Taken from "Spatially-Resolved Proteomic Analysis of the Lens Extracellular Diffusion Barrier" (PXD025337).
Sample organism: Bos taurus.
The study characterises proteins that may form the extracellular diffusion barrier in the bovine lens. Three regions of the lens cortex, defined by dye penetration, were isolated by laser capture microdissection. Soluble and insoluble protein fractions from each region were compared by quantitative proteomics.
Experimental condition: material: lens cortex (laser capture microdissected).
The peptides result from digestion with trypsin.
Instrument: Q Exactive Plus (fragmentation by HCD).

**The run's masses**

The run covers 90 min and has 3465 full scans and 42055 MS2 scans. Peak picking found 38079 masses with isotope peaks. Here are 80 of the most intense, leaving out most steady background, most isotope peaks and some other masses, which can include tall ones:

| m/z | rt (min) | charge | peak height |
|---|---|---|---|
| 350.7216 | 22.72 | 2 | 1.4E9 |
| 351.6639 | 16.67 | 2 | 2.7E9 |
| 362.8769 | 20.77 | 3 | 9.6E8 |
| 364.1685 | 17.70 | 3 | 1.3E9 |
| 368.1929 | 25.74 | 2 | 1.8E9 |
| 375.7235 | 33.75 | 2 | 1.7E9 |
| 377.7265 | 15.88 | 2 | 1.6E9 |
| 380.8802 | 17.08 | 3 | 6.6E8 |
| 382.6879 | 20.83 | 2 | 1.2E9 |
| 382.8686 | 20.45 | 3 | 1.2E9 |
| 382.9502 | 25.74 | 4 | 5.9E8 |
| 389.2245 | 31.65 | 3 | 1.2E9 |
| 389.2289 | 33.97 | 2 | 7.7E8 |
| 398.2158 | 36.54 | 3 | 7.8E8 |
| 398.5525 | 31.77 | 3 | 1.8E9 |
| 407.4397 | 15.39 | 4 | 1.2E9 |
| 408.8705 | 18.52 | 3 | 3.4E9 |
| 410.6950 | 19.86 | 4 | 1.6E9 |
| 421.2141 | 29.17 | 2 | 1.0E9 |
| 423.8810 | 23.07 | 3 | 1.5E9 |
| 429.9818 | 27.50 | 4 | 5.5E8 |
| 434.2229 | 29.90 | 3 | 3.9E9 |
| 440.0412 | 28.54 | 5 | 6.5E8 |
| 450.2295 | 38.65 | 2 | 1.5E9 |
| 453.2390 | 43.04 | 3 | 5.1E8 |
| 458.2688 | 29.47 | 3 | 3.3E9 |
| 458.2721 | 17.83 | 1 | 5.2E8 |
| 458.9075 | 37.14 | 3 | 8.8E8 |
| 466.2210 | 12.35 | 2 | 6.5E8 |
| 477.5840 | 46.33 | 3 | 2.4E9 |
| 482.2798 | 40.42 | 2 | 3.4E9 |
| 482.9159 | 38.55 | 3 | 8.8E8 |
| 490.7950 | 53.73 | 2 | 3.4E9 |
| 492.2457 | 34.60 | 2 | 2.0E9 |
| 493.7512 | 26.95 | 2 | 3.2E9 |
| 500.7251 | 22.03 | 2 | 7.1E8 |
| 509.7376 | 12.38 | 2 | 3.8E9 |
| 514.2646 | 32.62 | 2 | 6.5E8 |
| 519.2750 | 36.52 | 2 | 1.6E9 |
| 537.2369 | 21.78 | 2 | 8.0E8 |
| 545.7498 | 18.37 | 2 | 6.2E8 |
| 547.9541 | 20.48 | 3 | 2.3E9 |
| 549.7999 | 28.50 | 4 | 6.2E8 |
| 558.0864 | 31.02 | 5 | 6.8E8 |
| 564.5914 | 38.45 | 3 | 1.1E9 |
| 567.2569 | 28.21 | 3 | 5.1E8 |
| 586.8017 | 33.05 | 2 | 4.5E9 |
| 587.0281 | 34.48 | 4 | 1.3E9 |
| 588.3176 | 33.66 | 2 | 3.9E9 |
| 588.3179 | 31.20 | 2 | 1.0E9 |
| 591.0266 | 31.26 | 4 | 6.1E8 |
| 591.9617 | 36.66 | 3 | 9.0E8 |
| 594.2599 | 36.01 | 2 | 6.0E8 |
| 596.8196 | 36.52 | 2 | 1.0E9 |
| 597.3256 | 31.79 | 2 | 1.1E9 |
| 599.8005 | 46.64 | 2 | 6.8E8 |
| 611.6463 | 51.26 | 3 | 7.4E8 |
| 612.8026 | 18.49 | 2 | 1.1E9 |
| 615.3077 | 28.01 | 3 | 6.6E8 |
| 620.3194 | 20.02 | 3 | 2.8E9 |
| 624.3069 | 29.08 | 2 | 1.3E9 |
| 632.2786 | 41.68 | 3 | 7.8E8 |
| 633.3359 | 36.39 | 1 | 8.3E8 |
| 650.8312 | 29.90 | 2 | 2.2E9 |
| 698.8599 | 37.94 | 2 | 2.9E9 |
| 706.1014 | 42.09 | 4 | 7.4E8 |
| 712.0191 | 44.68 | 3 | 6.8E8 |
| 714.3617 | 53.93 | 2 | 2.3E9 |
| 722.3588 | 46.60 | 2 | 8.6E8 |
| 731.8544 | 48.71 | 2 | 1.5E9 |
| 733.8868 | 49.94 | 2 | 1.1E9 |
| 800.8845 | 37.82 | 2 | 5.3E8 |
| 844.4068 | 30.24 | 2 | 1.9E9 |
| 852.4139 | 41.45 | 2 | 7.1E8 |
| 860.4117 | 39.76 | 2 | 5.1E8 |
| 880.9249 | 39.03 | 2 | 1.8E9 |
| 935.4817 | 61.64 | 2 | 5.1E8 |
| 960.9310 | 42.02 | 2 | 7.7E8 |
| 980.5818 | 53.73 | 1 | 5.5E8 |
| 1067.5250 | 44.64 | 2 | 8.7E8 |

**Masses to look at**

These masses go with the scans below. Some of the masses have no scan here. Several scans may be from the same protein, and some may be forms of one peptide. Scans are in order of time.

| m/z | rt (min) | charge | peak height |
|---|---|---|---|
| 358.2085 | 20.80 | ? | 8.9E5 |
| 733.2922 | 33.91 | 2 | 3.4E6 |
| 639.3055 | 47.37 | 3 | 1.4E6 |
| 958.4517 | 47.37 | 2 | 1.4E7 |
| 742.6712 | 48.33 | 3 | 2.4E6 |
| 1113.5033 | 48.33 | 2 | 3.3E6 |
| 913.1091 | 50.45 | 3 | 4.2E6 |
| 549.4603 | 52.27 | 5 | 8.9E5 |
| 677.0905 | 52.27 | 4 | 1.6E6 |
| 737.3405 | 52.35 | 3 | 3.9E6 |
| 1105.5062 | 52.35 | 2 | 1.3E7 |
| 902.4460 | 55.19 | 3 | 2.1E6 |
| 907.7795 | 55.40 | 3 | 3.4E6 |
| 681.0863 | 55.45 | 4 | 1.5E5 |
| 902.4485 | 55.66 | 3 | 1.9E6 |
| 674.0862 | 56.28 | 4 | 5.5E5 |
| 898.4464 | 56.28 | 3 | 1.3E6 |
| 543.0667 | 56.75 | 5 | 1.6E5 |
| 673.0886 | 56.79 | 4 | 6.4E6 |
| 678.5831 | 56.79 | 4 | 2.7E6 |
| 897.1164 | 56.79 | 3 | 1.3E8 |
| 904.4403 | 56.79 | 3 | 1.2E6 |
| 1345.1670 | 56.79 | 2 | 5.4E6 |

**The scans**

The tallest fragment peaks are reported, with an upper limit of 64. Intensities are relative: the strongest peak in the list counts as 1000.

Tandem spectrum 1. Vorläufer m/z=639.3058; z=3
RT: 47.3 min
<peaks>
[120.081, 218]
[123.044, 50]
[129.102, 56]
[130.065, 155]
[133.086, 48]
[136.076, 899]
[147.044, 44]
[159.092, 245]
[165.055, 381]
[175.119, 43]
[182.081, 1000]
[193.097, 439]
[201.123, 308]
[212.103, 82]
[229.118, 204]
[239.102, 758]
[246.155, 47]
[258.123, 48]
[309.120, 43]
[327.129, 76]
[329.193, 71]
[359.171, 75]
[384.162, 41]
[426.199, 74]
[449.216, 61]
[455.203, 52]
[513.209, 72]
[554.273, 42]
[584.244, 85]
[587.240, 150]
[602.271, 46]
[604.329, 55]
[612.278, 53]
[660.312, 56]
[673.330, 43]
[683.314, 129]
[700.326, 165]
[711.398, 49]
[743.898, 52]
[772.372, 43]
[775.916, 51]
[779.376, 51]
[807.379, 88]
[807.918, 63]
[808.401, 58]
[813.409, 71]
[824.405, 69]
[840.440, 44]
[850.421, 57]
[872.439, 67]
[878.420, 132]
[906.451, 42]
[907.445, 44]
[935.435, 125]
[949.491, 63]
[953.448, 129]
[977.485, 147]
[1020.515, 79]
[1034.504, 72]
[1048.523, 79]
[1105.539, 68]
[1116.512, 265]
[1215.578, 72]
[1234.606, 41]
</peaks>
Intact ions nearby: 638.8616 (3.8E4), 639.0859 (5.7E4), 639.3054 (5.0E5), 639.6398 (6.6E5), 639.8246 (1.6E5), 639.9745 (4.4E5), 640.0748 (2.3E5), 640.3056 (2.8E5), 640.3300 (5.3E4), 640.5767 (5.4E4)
Rank 1: VEGGTWAVYERPNFAGY
Confidence: confident
Labelled peaks:
mz,ion
120.081,immonium F
136.076,immonium Y
159.092,immonium W
182.081,y1
201.123,a2
212.103,int(PN)
229.118,b2
239.102,y2
258.123,int(WA)
359.171,int(TWA)
426.199,b5-H2O
449.216,int(YER)
612.278,b6-H2O
673.330,b12^2
683.314,b7-H2O
807.379,y7-NH3
824.405,y7
935.435,y8-H2O
953.448,y8
1116.512,y9
1215.578,y10

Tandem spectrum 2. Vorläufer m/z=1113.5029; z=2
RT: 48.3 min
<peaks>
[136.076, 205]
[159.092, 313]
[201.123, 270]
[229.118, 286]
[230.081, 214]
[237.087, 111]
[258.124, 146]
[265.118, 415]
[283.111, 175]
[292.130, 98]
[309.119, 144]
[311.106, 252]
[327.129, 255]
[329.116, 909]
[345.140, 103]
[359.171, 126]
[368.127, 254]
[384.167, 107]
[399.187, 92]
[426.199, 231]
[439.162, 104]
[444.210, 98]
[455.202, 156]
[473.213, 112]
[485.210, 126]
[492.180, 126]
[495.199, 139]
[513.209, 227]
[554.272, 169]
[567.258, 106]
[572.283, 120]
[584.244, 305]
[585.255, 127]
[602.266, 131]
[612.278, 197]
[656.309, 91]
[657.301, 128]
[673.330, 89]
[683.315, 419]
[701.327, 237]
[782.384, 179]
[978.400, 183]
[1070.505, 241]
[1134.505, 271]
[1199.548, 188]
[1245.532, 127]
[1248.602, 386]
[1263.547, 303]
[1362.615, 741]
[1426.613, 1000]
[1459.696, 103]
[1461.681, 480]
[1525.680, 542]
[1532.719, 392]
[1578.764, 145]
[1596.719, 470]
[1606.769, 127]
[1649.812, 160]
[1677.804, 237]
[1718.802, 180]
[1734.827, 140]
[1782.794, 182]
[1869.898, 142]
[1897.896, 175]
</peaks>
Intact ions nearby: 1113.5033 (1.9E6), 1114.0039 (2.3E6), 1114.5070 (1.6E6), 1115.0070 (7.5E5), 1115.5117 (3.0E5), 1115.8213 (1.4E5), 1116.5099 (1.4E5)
Compared with scan 1, the neutral mass is about 310.10 Da heavier. The peaks in common include that scan's b2 and b12^2. Shifted by that mass: that scan's y1 to 492.180 (y3 here), y7 to 1134.505 (y9 here), y8 to 1263.547 (y10 here), y9 to 1426.613 (y11 here), y10 to 1525.680 (y12 here).
Rank 1: VEGGTWAVYERPNFAGYM(ox)Y
Confidence: confident
Labelled peaks:
mz,ion
136.076,immonium Y
159.092,immonium W
201.123,a2
229.118,b2
258.124,int(WA)
265.118,y2-CH4SO
292.130,int(AGY)
311.106,y2-H2O
329.116,y2
345.140,int(EGGT)
359.171,int(TWA)
368.127,int(GYM(ox))
426.199,b5-H2O
439.162,int(AGYM(ox))
444.210,b5
492.180,y3
612.278,b6-H2O
673.330,b12^2
683.315,b7-H2O
701.327,b7
782.384,b8-H2O
978.400,y8
1070.505,y9-CH4SO
1134.505,y9
1199.548,y10-CH4SO
1245.532,y10-H2O
1248.602,b11
1263.547,y10
1362.615,y11-CH4SO
1426.613,y11
1459.696,b13
1461.681,y12-CH4SO
1525.680,y12
1532.719,y13-CH4SO
1578.764,a14
1596.719,y13
1606.769,b14
1649.812,a15
1677.804,b15
1718.802,y14-CH4SO
1734.827,b16
1782.794,y14
1869.898,a17
1897.896,b17

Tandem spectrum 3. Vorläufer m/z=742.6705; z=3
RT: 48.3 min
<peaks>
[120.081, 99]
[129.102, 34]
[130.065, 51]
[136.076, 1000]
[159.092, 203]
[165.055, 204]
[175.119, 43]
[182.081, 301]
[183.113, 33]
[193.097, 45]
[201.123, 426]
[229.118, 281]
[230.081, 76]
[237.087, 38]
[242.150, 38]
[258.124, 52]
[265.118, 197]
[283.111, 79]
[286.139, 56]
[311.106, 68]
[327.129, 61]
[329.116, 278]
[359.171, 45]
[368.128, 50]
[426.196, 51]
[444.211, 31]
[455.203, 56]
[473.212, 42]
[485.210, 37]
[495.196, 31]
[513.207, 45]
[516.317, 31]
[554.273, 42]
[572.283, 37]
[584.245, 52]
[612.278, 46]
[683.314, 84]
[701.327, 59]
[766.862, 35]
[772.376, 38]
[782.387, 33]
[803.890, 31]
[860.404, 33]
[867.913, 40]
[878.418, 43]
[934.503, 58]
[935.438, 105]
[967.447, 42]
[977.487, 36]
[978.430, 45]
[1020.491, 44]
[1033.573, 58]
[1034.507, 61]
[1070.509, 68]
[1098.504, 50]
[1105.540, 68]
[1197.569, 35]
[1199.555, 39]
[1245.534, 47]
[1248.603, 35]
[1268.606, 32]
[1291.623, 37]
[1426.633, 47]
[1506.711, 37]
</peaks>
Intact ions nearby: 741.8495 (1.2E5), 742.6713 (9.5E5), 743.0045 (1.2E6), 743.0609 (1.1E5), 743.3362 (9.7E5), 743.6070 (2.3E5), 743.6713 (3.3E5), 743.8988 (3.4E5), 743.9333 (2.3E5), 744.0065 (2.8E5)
Same neutral mass as scan 2, at another charge and at about the same time. Shared peaks include scan 2's b2, b5, b7, b11, y2 and y11.
Rank 1: VEGGTWAVYERPNFAGYM(ox)Y
Confidence: confident
Labelled peaks:
mz,ion
120.081,immonium F
136.076,immonium Y
159.092,immonium W
182.081,y1
201.123,a2
229.118,b2
258.124,int(WA)
265.118,y2-CH4SO
286.139,b3
311.106,y2-H2O
329.116,y2
359.171,int(TWA)
368.128,int(GYM(ox))
426.196,b5-H2O
444.211,b5
612.278,b6-H2O
683.314,b7-H2O
701.327,b7
782.387,b8-H2O
803.890,b14^2
867.913,b16^2
1070.509,y9-CH4SO
1199.555,y10-CH4SO
1245.534,y10-H2O
1248.603,b11
1426.633,y11

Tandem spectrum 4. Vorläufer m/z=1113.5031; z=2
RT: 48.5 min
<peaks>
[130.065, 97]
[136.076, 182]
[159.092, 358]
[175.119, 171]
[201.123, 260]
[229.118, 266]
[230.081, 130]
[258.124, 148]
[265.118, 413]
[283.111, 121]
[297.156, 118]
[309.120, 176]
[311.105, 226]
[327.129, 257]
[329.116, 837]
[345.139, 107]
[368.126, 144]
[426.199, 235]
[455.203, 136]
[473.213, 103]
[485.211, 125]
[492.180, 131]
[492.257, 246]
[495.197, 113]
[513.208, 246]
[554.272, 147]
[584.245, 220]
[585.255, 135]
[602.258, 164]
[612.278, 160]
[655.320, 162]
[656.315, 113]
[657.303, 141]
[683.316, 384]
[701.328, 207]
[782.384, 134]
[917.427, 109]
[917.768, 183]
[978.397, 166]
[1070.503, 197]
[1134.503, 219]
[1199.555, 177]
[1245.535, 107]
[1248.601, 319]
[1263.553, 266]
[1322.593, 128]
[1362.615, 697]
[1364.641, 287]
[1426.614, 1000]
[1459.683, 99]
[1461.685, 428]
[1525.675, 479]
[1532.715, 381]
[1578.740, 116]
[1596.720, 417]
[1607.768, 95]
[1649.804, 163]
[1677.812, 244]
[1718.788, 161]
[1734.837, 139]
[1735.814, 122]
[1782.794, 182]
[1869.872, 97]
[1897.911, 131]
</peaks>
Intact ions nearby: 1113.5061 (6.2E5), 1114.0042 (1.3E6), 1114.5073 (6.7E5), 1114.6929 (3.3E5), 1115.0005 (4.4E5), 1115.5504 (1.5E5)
The same precursor as scan 2 and at about the same time. Shared peaks include scan 2's y3, y8, y9, y10, y11, y12, y13 and y14.
Rank 1: VEGGTWAVYERPNFAGYM(ox)Y
Confidence: confident
Labelled peaks:
mz,ion
136.076,immonium Y
159.092,immonium W
201.123,a2
229.118,b2
258.124,int(WA)
265.118,y2-CH4SO
311.105,y2-H2O
329.116,y2
345.139,int(EGGT)
368.126,int(GYM(ox))
426.199,b5-H2O
492.180,y3
612.278,b6-H2O
683.316,b7-H2O
701.328,b7
782.384,b8-H2O
978.397,y8
1070.503,y9-CH4SO
1134.503,y9
1199.555,y10-CH4SO
1245.535,y10-H2O
1248.601,b11
1263.553,y10
1362.615,y11-CH4SO
1426.614,y11
1459.683,b13
1461.685,y12-CH4SO
1525.675,y12
1532.715,y13-CH4SO
1596.720,y13
1649.804,a15
1677.812,b15
1718.788,y14-CH4SO
1734.837,b16
1782.794,y14
1897.911,b17

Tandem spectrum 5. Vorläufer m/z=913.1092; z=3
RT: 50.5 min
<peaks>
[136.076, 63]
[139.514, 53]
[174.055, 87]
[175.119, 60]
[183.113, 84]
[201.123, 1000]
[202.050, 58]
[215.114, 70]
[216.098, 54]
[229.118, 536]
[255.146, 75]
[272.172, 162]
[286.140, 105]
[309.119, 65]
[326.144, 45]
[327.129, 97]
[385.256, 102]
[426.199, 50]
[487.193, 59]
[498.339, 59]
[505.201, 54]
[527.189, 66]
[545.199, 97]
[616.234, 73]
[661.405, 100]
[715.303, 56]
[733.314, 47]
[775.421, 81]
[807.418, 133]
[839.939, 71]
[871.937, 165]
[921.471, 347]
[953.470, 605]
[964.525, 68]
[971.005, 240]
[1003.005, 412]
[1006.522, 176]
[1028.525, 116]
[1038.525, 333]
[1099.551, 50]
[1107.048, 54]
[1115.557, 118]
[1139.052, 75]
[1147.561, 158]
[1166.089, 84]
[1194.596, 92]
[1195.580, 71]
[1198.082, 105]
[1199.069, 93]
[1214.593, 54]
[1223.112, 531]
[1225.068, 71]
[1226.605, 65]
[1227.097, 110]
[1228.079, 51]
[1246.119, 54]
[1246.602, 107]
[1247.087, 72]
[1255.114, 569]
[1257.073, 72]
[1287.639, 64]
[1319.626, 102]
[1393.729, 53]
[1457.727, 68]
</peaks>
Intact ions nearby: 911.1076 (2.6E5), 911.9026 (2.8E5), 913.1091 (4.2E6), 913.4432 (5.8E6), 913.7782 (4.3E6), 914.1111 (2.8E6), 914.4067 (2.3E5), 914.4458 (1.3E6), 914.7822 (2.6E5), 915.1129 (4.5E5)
Rank 1: VEGGTW(diox)AVYERPNFAGYM(ox)YILPR
Confidence: fairly confident
Labelled peaks:
mz,ion
136.076,immonium Y
175.119,y1
201.123,a2
216.098,int(GGT)
229.118,b2
255.146,y2-NH3
272.172,y2
286.140,b3
385.256,y3
426.199,b5-H2O
498.339,y4
661.405,y5
715.303,b7-H2O
733.314,b7
775.421,y13-CH4SO^2
807.418,y13^2
839.939,y14-CH4SO^2
871.937,y14^2
921.471,y15-CH4SO^2
953.470,y15^2
964.525,y8-CH4SO
971.005,y16-CH4SO^2
1003.005,y16^2
1006.522,y17-CH4SO^2
1028.525,y8
1038.525,y17^2
1115.557,y18-CH4SO^2
1139.052,y18-NH3^2
1147.561,y18^2
1166.089,y19-CH4SO^2
1198.082,y19^2
1223.112,y21-CH4SO^2
1225.068,b21-NH3^2
1246.602,y21-NH3^2
1255.114,y21^2
1319.626,y22^2
1393.729,y12-CH4SO
1457.727,y12

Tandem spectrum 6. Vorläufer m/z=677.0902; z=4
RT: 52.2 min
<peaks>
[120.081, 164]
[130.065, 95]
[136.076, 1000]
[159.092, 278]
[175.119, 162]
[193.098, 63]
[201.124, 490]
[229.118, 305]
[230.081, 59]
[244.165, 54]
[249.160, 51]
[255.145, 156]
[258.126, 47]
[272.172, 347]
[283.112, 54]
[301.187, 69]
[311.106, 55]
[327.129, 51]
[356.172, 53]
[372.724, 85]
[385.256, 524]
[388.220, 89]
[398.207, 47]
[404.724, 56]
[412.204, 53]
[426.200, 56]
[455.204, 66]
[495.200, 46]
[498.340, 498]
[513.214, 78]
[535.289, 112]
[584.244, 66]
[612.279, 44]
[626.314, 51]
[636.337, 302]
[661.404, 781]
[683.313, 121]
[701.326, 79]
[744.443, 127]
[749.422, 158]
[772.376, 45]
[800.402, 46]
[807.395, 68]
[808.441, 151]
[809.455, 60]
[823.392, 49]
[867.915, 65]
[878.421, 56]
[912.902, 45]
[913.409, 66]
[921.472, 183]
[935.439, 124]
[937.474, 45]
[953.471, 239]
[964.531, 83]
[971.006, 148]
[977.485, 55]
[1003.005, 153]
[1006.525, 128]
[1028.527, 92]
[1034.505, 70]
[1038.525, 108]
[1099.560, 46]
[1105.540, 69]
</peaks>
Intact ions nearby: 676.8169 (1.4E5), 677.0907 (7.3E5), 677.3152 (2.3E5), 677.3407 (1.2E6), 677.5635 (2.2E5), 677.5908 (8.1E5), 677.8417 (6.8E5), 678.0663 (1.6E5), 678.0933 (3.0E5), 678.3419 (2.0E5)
Relative to scan 5, the neutral mass is about 31.97 Da lighter. The peaks in common include that scan's y2, y3, y4, y5, y8, y15^2, y16^2 and y17^2. Shifted by that mass: scan 5's b7 to 701.326.
Rank 1: VEGGTWAVYERPNFAGYM(ox)YILPR
Confidence: fairly confident
Labelled peaks:
mz,ion
120.081,immonium F
136.076,immonium Y
159.092,immonium W
175.119,y1
201.124,a2
229.118,b2
255.145,y2-NH3
258.126,int(WA)
272.172,y2
283.112,int(YM(ox)-CO)
311.106,int(YM(ox))
372.724,y6-CH4SO^2
385.256,y3
404.724,y6^2
426.200,b5-H2O
498.340,y4
612.279,b6-H2O
661.404,y5
683.313,b7-H2O
701.326,b7
744.443,y6-CH4SO
800.402,b8
807.395,y20^3
808.441,y6
867.915,b16^2
921.472,y15-CH4SO^2
953.471,y15^2
964.531,y8-CH4SO
971.006,y16-CH4SO^2
1003.005,y16^2
1006.525,y17-CH4SO^2
1028.527,y8
1038.525,y17^2
1099.560,y9

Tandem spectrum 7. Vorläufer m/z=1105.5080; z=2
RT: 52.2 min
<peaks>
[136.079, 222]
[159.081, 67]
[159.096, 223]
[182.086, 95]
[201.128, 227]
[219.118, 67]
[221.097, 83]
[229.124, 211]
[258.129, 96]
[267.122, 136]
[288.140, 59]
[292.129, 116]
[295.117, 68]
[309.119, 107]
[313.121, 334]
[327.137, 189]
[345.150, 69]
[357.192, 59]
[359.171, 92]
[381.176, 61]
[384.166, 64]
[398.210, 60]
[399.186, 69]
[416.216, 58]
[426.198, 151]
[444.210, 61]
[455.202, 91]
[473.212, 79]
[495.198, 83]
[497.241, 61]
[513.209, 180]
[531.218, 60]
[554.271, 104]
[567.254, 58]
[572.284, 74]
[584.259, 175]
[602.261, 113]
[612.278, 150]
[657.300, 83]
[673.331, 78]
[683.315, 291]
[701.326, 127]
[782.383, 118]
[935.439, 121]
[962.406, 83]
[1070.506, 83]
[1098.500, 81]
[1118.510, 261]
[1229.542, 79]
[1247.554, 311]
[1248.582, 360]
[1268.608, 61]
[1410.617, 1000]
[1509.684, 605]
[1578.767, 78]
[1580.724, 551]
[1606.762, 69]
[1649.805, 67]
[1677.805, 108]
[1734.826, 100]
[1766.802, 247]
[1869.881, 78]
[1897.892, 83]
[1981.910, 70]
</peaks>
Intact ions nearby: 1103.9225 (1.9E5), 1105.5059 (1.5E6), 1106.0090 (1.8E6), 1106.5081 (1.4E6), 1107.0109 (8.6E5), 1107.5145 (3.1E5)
Relative to scan 3, the neutral mass is about 15.99 Da lighter. Recurring here: scan 3's b5 and b7. Shifted by that mass: scan 3's y2 to 313.121, y11 to 1410.617.
Rank 1: VEGGTWAVYERPNFAGYMY
Confidence: confident
Labelled peaks:
mz,ion
292.129,int(AGY)
313.121,y2
357.192,int(WAV)
359.171,int(TWA)
416.216,a5
426.198,b5-H2O
444.210,b5
612.278,b6-H2O
673.331,b12^2
683.315,b7-H2O
701.326,b7
782.383,b8-H2O
962.406,y8
1118.510,y9
1229.542,y10-H2O
1247.554,y10
1410.617,y11
1509.684,y12
1578.767,a14
1580.724,y13
1606.762,b14
1649.805,a15
1677.805,b15
1734.826,b16
1766.802,y14
1897.892,b17

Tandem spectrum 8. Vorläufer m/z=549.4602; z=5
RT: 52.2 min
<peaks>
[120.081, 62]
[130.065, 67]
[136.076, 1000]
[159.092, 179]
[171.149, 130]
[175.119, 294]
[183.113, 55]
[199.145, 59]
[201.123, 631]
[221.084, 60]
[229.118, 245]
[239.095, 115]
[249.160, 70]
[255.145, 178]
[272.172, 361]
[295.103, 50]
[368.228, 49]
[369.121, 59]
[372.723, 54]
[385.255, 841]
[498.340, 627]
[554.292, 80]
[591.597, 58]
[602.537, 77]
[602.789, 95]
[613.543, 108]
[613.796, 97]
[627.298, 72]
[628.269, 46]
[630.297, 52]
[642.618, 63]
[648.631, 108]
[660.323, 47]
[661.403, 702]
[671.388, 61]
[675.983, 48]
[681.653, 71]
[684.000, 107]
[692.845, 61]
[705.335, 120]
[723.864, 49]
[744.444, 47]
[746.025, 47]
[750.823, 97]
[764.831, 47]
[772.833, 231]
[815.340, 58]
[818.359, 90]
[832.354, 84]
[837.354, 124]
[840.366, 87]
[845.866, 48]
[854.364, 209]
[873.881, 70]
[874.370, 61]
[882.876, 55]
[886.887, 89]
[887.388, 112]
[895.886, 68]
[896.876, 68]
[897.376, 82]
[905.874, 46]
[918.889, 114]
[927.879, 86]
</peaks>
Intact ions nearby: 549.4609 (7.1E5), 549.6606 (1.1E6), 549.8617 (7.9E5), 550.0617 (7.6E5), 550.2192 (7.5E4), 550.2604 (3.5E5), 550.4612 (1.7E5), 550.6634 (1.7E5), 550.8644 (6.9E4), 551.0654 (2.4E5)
Rank 1: VEGGTWAVYERPNFAGYM(ox)YILPR with a calcium ion in place of two protons (+37.947 Da) (unlocalised)
Confidence: doubtful
Labelled peaks:
mz,ion
120.081,immonium F
136.076,immonium Y
159.092,immonium W
175.119,y1
201.123,a2
229.118,b2
255.145,y2-NH3
272.172,y2
368.228,y3-NH3
385.255,y3
498.340,y4
648.631,y15^3
661.403,y5
681.653,y16^3
705.335,y17^3
744.444,y6-CH4SO
886.887,b16^2
887.388,b16^2+i

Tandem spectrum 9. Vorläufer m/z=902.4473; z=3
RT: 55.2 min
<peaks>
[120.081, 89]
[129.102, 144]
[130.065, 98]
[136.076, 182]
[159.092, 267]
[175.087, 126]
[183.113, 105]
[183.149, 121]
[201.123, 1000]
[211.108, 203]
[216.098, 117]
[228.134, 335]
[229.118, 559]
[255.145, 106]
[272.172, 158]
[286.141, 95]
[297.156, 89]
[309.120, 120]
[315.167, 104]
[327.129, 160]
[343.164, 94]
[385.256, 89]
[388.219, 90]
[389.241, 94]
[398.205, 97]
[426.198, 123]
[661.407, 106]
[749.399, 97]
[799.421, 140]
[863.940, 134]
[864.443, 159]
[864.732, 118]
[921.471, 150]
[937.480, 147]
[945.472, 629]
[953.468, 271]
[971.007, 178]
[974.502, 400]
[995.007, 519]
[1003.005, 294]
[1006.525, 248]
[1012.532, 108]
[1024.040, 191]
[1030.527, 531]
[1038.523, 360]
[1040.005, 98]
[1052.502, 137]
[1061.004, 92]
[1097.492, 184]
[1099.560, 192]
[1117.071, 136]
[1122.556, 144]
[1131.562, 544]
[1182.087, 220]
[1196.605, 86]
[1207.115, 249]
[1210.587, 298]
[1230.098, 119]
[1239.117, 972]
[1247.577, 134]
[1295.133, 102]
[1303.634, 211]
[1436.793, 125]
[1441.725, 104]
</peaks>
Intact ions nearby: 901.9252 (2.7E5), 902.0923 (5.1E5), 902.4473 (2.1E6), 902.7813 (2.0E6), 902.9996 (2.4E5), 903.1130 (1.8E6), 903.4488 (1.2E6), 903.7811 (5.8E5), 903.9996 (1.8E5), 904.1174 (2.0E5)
The same neutral mass as scan 6, in a different charge state, but 3 min later. A modification may sit on another residue here, which would move the fragments between the two sites. Recurring here: scan 6's b2, y2, y3 and y5.
Rank 1: VEGGTW(ox)AVYERPNFAGYMYILPR
Confidence: leaning
Competing matches: VEGGTWAVYERPNFAGYM(ox)YILPR (doubtful)
Labelled peaks under the best match:
mz,ion
120.081,immonium F
136.076,immonium Y
159.092,immonium W
201.123,a2
211.108,b2-H2O
216.098,int(GGT)
229.118,b2
255.145,y2-NH3
272.172,y2
286.141,b3
315.167,a4
343.164,b4
385.256,y3
426.198,b5-H2O
661.407,y5
799.421,y13^2
863.940,y14^2
864.443,y14^2+i
945.472,y15^2
995.007,y16^2
1012.532,y8
1030.527,y17^2
1122.556,y18-H2O^2
1131.562,y18^2
1182.087,y19^2
1210.587,y20^2
1230.098,y21-H2O^2
1239.117,y21^2
1247.577,b11-NH3
1295.133,y22-NH3^2
1303.634,y22^2
1441.725,y12

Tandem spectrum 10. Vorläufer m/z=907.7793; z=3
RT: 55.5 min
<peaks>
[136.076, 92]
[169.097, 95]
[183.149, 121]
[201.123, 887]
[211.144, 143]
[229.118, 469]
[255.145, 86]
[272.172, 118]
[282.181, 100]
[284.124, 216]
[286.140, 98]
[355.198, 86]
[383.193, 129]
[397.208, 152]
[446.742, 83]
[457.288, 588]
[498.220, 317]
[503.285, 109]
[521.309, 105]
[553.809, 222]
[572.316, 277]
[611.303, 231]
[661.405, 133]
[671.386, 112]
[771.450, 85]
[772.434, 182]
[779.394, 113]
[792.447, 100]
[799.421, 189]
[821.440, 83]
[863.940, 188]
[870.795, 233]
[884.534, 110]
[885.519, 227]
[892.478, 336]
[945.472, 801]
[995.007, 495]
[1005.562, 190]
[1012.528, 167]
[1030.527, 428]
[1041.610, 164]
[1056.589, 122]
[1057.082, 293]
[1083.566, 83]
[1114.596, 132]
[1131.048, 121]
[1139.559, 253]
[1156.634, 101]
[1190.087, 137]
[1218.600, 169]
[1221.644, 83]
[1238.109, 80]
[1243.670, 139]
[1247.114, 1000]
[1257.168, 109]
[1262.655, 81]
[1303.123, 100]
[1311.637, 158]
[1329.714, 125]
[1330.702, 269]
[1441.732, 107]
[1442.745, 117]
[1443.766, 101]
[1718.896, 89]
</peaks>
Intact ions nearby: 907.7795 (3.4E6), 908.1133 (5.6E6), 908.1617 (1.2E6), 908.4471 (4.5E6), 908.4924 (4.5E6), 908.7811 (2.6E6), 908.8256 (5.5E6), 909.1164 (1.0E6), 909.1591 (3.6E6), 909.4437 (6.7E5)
Against scan 5, this peptide measures about 15.99 Da lighter. Shared peaks include scan 5's b2, b3, y2 and y5. Shifted by that mass, divided by the ion's charge: scan 5's y8 to 1012.528, y12 to 1441.732, y13^2 to 799.421, y14^2 to 863.940, y15^2 to 945.472.
Rank 1: VEGGTW(diox)AVYERPNFAGYMYILPR
Confidence: fairly confident
Labelled peaks:
mz,ion
136.076,immonium Y
183.149,int(LP-CO)
201.123,a2
211.144,int(LP)
229.118,b2
255.145,y2-NH3
272.172,y2
286.140,b3
661.405,y5
792.447,y6
799.421,y13^2
863.940,y14^2
945.472,y15^2
995.007,y16^2
1012.528,y8
1030.527,y17^2
1083.566,y9
1131.048,y18-NH3^2
1139.559,y18^2
1190.087,y19^2
1218.600,y20^2
1238.109,y21-H2O^2
1247.114,y21^2
1303.123,y22-NH3^2
1311.637,y22^2
1441.732,y12
1442.745,y12+i

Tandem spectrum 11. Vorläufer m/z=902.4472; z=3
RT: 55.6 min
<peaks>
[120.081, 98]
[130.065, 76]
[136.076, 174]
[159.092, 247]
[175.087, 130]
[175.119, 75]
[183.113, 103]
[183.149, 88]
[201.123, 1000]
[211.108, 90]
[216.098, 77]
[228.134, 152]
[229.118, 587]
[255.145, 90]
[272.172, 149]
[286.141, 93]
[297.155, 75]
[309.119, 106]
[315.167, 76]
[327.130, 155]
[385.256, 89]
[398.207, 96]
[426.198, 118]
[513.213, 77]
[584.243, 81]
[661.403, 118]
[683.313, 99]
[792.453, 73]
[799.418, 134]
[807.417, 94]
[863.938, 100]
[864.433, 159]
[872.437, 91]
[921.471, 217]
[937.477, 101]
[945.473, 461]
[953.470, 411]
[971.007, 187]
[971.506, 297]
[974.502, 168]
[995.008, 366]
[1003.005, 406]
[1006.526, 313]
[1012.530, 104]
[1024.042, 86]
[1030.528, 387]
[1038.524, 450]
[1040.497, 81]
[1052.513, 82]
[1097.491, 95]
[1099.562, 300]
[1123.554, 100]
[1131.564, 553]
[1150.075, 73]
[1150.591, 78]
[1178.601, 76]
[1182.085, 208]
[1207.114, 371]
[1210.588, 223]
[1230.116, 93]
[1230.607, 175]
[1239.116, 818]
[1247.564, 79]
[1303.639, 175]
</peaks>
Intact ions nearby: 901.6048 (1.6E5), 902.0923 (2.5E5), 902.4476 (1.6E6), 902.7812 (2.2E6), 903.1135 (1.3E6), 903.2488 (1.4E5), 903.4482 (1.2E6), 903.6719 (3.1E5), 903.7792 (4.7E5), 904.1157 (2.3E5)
Same neutral mass as scan 6, in a different charge state, but 3 min later. Recurring here: that scan's y1, y2, y3, y5, y9, y15^2, y16^2 and y17^2.
Rank 1: VEGGTWAVYERPNFAGYM(ox)YILPR
Confidence: confident
Labelled peaks:
mz,ion
120.081,immonium F
136.076,immonium Y
159.092,immonium W
175.119,y1
201.123,a2
211.108,b2-H2O
216.098,int(GGT)
229.118,b2
255.145,y2-NH3
272.172,y2
286.141,b3
385.256,y3
426.198,b5-H2O
661.403,y5
683.313,b7-H2O
807.417,y13^2
921.471,y15-CH4SO^2
953.470,y15^2
971.007,y16-CH4SO^2
971.506,y7
1003.005,y16^2
1006.526,y17-CH4SO^2
1038.524,y17^2
1099.562,y9
1131.564,y18^2
1178.601,y20-CH4SO^2
1182.085,y19^2
1207.114,y21-CH4SO^2
1210.588,y20^2
1239.116,y21^2
1303.639,y22^2

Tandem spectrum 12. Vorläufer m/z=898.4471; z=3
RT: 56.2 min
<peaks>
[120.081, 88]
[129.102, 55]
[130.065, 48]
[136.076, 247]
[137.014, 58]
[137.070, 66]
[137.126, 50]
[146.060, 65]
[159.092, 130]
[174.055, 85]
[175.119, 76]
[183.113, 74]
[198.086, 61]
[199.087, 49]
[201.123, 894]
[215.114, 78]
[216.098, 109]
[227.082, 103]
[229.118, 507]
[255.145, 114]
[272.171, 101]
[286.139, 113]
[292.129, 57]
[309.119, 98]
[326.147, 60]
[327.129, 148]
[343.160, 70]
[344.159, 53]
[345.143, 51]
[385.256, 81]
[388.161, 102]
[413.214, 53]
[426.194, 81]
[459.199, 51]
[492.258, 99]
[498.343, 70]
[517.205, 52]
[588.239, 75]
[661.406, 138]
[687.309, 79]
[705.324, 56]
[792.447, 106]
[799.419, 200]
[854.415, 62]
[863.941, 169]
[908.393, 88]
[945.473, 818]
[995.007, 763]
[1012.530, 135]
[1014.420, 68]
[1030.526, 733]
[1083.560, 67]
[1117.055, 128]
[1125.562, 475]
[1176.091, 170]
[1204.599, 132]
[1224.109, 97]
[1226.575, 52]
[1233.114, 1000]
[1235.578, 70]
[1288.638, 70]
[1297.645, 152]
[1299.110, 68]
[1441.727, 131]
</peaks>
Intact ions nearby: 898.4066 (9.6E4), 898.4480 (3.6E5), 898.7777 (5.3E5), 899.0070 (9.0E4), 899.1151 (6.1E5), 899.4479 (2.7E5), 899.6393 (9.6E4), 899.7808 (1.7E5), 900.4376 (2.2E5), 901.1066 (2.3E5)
Compared with scan 11, this peptide measures about 12.00 Da lighter. The peaks in common include scan 11's b2, b3, y1, y2, y3 and y5. Moved by the same mass, divided by the ion's charge: that scan's y18^2 to 1125.562, y19^2 to 1176.091, y20^2 to 1204.599, y21^2 to 1233.114, y22^2 to 1297.645.
Rank 1: VEGGTW(kyn)AVYERPNFAGYMYILPR
Confidence: fairly confident
Labelled peaks:
mz,ion
120.081,immonium F
136.076,immonium Y
159.092,immonium W
175.119,y1
198.086,int(GGT-H2O)
201.123,a2
216.098,int(GGT)
229.118,b2
255.145,y2-NH3
272.171,y2
286.139,b3
292.129,int(TW(kyn))
343.160,b4
345.143,int(EGGT)
385.256,y3
426.194,b5-H2O
498.343,y4
661.406,y5
687.309,b7-H2O
705.324,b7
792.447,y6
799.419,y13^2
863.941,y14^2
945.473,y15^2
995.007,y16^2
1012.530,y8
1030.526,y17^2
1083.560,y9
1117.055,y18-NH3^2
1125.562,y18^2
1176.091,y19^2
1204.599,y20^2
1224.109,y21-H2O^2
1233.114,y21^2
1235.578,b11-NH3
1288.638,y22-H2O^2
1297.645,y22^2
1441.727,y12

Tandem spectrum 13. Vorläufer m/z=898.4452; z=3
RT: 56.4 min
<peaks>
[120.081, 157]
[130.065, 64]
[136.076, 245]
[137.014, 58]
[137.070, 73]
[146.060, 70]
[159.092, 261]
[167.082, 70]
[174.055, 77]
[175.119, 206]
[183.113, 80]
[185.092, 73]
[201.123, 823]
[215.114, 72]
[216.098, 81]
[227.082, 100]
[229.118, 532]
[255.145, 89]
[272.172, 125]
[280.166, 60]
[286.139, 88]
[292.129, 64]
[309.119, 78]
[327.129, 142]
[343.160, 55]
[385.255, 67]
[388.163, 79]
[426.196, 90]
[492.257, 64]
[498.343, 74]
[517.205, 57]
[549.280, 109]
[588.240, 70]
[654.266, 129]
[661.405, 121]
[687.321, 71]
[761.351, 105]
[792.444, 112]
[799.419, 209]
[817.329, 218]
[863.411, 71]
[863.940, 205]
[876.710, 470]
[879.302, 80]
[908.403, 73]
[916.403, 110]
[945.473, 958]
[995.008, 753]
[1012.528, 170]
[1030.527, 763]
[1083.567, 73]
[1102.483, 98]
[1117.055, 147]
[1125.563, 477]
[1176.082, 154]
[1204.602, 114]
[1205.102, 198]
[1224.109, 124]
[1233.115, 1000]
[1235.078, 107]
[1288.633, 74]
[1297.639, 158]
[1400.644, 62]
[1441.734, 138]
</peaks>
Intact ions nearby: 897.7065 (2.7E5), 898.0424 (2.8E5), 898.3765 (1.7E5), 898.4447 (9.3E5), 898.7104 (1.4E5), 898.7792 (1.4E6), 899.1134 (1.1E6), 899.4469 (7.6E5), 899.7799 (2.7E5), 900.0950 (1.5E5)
Same precursor as scan 12 and at about the same time. Recurring here: that scan's y15^2, y16^2, y17^2, y18^2, y19^2, y20^2, y21^2 and y22^2.
Rank 1: VEGGTW(kyn)AVYERPNFAGYMYILPR
Confidence: fairly confident
Labelled peaks:
mz,ion
120.081,immonium F
136.076,immonium Y
159.092,immonium W
175.119,y1
201.123,a2
216.098,int(GGT)
229.118,b2
255.145,y2-NH3
272.172,y2
286.139,b3
292.129,int(TW(kyn))
343.160,b4
385.255,y3
426.196,b5-H2O
498.343,y4
661.405,y5
792.444,y6
799.419,y13^2
863.940,y14^2
945.473,y15^2
995.008,y16^2
1012.528,y8
1030.527,y17^2
1083.567,y9
1117.055,y18-NH3^2
1125.563,y18^2
1176.082,y19^2
1204.602,y20^2
1205.102,y20^2+i
1224.109,y21-H2O^2
1233.115,y21^2
1288.633,y22-H2O^2
1297.639,y22^2
1441.734,y12

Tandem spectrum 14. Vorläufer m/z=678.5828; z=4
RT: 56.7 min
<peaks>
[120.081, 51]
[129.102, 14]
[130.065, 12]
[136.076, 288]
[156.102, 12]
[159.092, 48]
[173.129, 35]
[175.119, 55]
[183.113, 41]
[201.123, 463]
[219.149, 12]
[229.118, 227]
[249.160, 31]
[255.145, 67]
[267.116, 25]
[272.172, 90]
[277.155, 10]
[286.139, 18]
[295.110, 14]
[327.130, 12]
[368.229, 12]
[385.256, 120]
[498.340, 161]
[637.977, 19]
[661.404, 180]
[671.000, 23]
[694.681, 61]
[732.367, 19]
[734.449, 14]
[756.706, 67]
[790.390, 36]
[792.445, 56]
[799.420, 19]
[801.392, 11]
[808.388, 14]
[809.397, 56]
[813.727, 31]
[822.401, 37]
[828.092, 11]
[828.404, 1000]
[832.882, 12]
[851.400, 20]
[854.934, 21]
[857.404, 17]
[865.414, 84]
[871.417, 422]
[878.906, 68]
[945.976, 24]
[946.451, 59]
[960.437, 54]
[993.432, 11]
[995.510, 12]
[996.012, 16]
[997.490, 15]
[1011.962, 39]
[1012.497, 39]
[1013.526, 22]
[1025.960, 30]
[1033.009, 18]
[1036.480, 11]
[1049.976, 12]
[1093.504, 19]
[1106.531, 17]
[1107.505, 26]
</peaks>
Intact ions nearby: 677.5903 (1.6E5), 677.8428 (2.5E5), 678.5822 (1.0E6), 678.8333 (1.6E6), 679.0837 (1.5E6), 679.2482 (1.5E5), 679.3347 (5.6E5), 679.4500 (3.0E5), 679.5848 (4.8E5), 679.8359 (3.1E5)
Relative to scan 6, the neutral mass is about 5.97 Da heavier. Recurring here: scan 6's b2, y1, y2, y3, y4 and y5. Moved by the same mass, divided by the ion's charge: scan 6's y20^3 to 809.397.
Rank 1: VEGGTWAVYERPNFAGYMYILPR + a sodium ion in place of a proton (+21.982 Da) (site open)
Confidence: fairly confident
Labelled peaks:
mz,ion
120.081,immonium F
136.076,immonium Y
159.092,immonium W
175.119,y1
201.123,a2
229.118,b2
249.160,int(YI-CO)
255.145,y2-NH3
267.116,int(YM-CO)
272.172,y2
277.155,int(YI)
286.139,b3
295.110,int(YM)
368.229,y3-NH3
385.256,y3
498.340,y4
637.977,y15^3
661.404,y5
671.000,y16^3
694.681,y17^3
756.706,y18^3
790.390,y19^3
792.445,y6
799.420,y13^2
809.397,y20^3
828.404,y21^3
871.417,y22^3
878.906,b16^2
960.437,b17^2
995.510,y8-NH3
997.490,y16-NH3^2
1025.960,b18^2
1033.009,y17-NH3^2

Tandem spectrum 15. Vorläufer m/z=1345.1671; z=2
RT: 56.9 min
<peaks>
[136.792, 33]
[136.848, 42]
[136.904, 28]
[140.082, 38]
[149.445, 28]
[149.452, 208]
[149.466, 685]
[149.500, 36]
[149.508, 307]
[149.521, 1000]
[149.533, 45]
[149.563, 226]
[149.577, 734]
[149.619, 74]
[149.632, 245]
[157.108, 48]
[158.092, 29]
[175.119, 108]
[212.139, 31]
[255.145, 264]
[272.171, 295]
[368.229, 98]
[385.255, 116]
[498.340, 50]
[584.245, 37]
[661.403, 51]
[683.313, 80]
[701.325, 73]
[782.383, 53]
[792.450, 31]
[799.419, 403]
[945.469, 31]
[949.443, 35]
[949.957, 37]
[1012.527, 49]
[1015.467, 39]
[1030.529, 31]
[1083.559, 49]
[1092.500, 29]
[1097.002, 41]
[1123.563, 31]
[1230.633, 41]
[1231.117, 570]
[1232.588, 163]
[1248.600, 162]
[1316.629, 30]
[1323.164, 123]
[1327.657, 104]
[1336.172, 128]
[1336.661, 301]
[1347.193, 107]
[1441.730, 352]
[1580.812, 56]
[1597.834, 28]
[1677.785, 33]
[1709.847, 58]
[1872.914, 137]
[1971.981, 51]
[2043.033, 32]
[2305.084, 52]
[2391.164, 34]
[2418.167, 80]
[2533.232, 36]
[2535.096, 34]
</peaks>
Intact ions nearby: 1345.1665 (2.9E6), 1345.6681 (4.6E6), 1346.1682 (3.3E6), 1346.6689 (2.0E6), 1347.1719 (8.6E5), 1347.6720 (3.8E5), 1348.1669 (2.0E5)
Compared with scan 13, this peptide measures about 3.99 Da lighter. Shared peaks include that scan's y5, y6, y8, y9, y12, y13^2, y15^2 and y17^2. Shifted by that mass, divided by the ion's charge: that scan's y18^2 to 1123.563, y21^2 to 1231.117.
Rank 1: VEGGTWAVYERPNFAGYMYILPR
Confidence: confident
Labelled peaks:
mz,ion
157.108,y1-H2O
158.092,y1-NH3
175.119,y1
255.145,y2-NH3
272.171,y2
368.229,y3-NH3
385.255,y3
498.340,y4
661.403,y5
683.313,b7-H2O
701.325,b7
782.383,b8-H2O
792.450,y6
799.419,y13^2
945.469,y15^2
949.443,b17^2
1012.527,y8
1030.529,y17^2
1083.559,y9
1092.500,b10
1123.563,y18^2
1230.633,y10
1231.117,y21^2
1248.600,b11
1327.657,b12-H2O
1336.172,prec-H2O^2
1336.661,prec-NH3^2
1441.730,y12
1580.812,y13-NH3
1597.834,y13
1677.785,b15
1709.847,y14-NH3
1872.914,y15-NH3
1971.981,y16-NH3
2043.033,y17-NH3
2305.084,b20
2418.167,b21

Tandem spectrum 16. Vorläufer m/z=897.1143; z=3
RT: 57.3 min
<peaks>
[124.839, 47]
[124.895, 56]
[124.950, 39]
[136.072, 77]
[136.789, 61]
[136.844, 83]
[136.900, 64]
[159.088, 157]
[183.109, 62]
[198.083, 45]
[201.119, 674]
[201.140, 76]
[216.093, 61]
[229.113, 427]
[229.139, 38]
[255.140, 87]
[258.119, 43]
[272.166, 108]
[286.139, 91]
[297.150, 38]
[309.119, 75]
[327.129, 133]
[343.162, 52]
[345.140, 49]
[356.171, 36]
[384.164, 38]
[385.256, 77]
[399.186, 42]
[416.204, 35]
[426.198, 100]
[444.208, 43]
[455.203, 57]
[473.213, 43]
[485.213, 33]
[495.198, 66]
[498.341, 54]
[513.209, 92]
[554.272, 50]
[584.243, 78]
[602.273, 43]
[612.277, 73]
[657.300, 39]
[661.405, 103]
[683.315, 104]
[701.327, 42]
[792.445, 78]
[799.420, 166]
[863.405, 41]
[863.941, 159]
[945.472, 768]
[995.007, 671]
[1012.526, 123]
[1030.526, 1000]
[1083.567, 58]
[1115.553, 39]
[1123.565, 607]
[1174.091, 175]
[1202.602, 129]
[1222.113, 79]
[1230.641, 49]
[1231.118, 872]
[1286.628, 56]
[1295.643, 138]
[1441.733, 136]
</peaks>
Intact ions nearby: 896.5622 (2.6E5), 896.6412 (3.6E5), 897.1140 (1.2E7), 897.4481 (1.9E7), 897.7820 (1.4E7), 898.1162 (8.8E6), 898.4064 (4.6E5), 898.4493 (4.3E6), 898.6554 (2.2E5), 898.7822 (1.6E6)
Same neutral mass as scan 15, in a different charge state and at about the same time. Shared peaks include scan 15's y9, y10, y12, y13^2, y15^2, y17^2, y18^2 and y21^2.
Rank 1: VEGGTWAVYERPNFAGYMYILPR
Confidence: confident
Labelled peaks:
mz,ion
286.139,b3
343.162,b4
345.140,int(EGGT)
385.256,y3
426.198,b5-H2O
444.208,b5
498.341,y4
612.277,b6-H2O
661.405,y5
683.315,b7-H2O
701.327,b7
792.445,y6
799.420,y13^2
863.941,y14^2
945.472,y15^2
995.007,y16^2
1012.526,y8
1030.526,y17^2
1083.567,y9
1123.565,y18^2
1174.091,y19^2
1202.602,y20^2
1222.113,y21-H2O^2
1230.641,y10
1231.118,y21^2
1286.628,y22-H2O^2
1295.643,y22^2
1441.733,y12

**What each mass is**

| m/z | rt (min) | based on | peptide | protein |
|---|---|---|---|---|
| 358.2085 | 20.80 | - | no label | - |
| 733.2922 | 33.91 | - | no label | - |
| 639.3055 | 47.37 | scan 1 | VEGGTWAVYERPNFAGY | CRYGS |
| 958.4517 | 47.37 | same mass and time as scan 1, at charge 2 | VEGGTWAVYERPNFAGY | CRYGS |
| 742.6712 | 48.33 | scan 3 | VEGGTWAVYERPNFAGYM(ox)Y | CRYGS |
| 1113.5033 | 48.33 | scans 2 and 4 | VEGGTWAVYERPNFAGYM(ox)Y | CRYGS |
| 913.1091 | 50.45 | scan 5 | VEGGTW(diox)AVYERPNFAGYM(ox)YILPR | CRYGS |
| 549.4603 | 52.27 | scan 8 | VEGGTWAVYERPNFAGYM(ox)YILPR + a calcium ion in place of two protons (+37.947 Da) (site open) (only a guess) | CRYGS, if the peptide is right |
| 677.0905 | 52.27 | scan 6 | VEGGTWAVYERPNFAGYM(ox)YILPR | CRYGS |
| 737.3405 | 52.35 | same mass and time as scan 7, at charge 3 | VEGGTWAVYERPNFAGYMY | CRYGS |
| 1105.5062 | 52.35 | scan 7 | VEGGTWAVYERPNFAGYMY | CRYGS |
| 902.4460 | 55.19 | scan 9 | VEGGTW(ox)AVYERPNFAGYMYILPR (site uncertain) | CRYGS |
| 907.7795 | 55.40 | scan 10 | VEGGTW(diox)AVYERPNFAGYMYILPR | CRYGS |
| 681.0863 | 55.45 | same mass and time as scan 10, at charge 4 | VEGGTW(diox)AVYERPNFAGYMYILPR | CRYGS |
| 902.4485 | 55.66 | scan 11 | VEGGTWAVYERPNFAGYM(ox)YILPR | CRYGS |
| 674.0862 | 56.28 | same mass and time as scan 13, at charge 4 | VEGGTW(kyn)AVYERPNFAGYMYILPR | CRYGS |
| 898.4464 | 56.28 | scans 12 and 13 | VEGGTW(kyn)AVYERPNFAGYMYILPR | CRYGS |
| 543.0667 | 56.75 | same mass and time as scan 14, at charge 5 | VEGGTWAVYERPNFAGYMYILPR and a sodium ion in place of a proton (+21.982 Da), position not fixed by the fragments | CRYGS |
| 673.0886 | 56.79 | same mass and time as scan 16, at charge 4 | VEGGTWAVYERPNFAGYMYILPR | CRYGS |
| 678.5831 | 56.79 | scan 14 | VEGGTWAVYERPNFAGYMYILPR plus a sodium ion in place of a proton (+21.982 Da), site not determined | CRYGS |
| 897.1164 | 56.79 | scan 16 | VEGGTWAVYERPNFAGYMYILPR | CRYGS |
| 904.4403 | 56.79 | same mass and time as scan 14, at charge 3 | VEGGTWAVYERPNFAGYMYILPR plus a sodium ion in place of a proton (+21.982 Da), site not determined | CRYGS |
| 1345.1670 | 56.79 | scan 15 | VEGGTWAVYERPNFAGYMYILPR | CRYGS |

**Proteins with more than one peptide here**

- Scans 1, 2, 3, 4, 5, 6, 7, 9, 10, 11, 12, 13, 14, 15 and 16: 3 peptides of Gamma-crystallin S (CRYGS, P06504). These scans cover residues 42-64 of its 178 residues. Scan 8 may belong here too.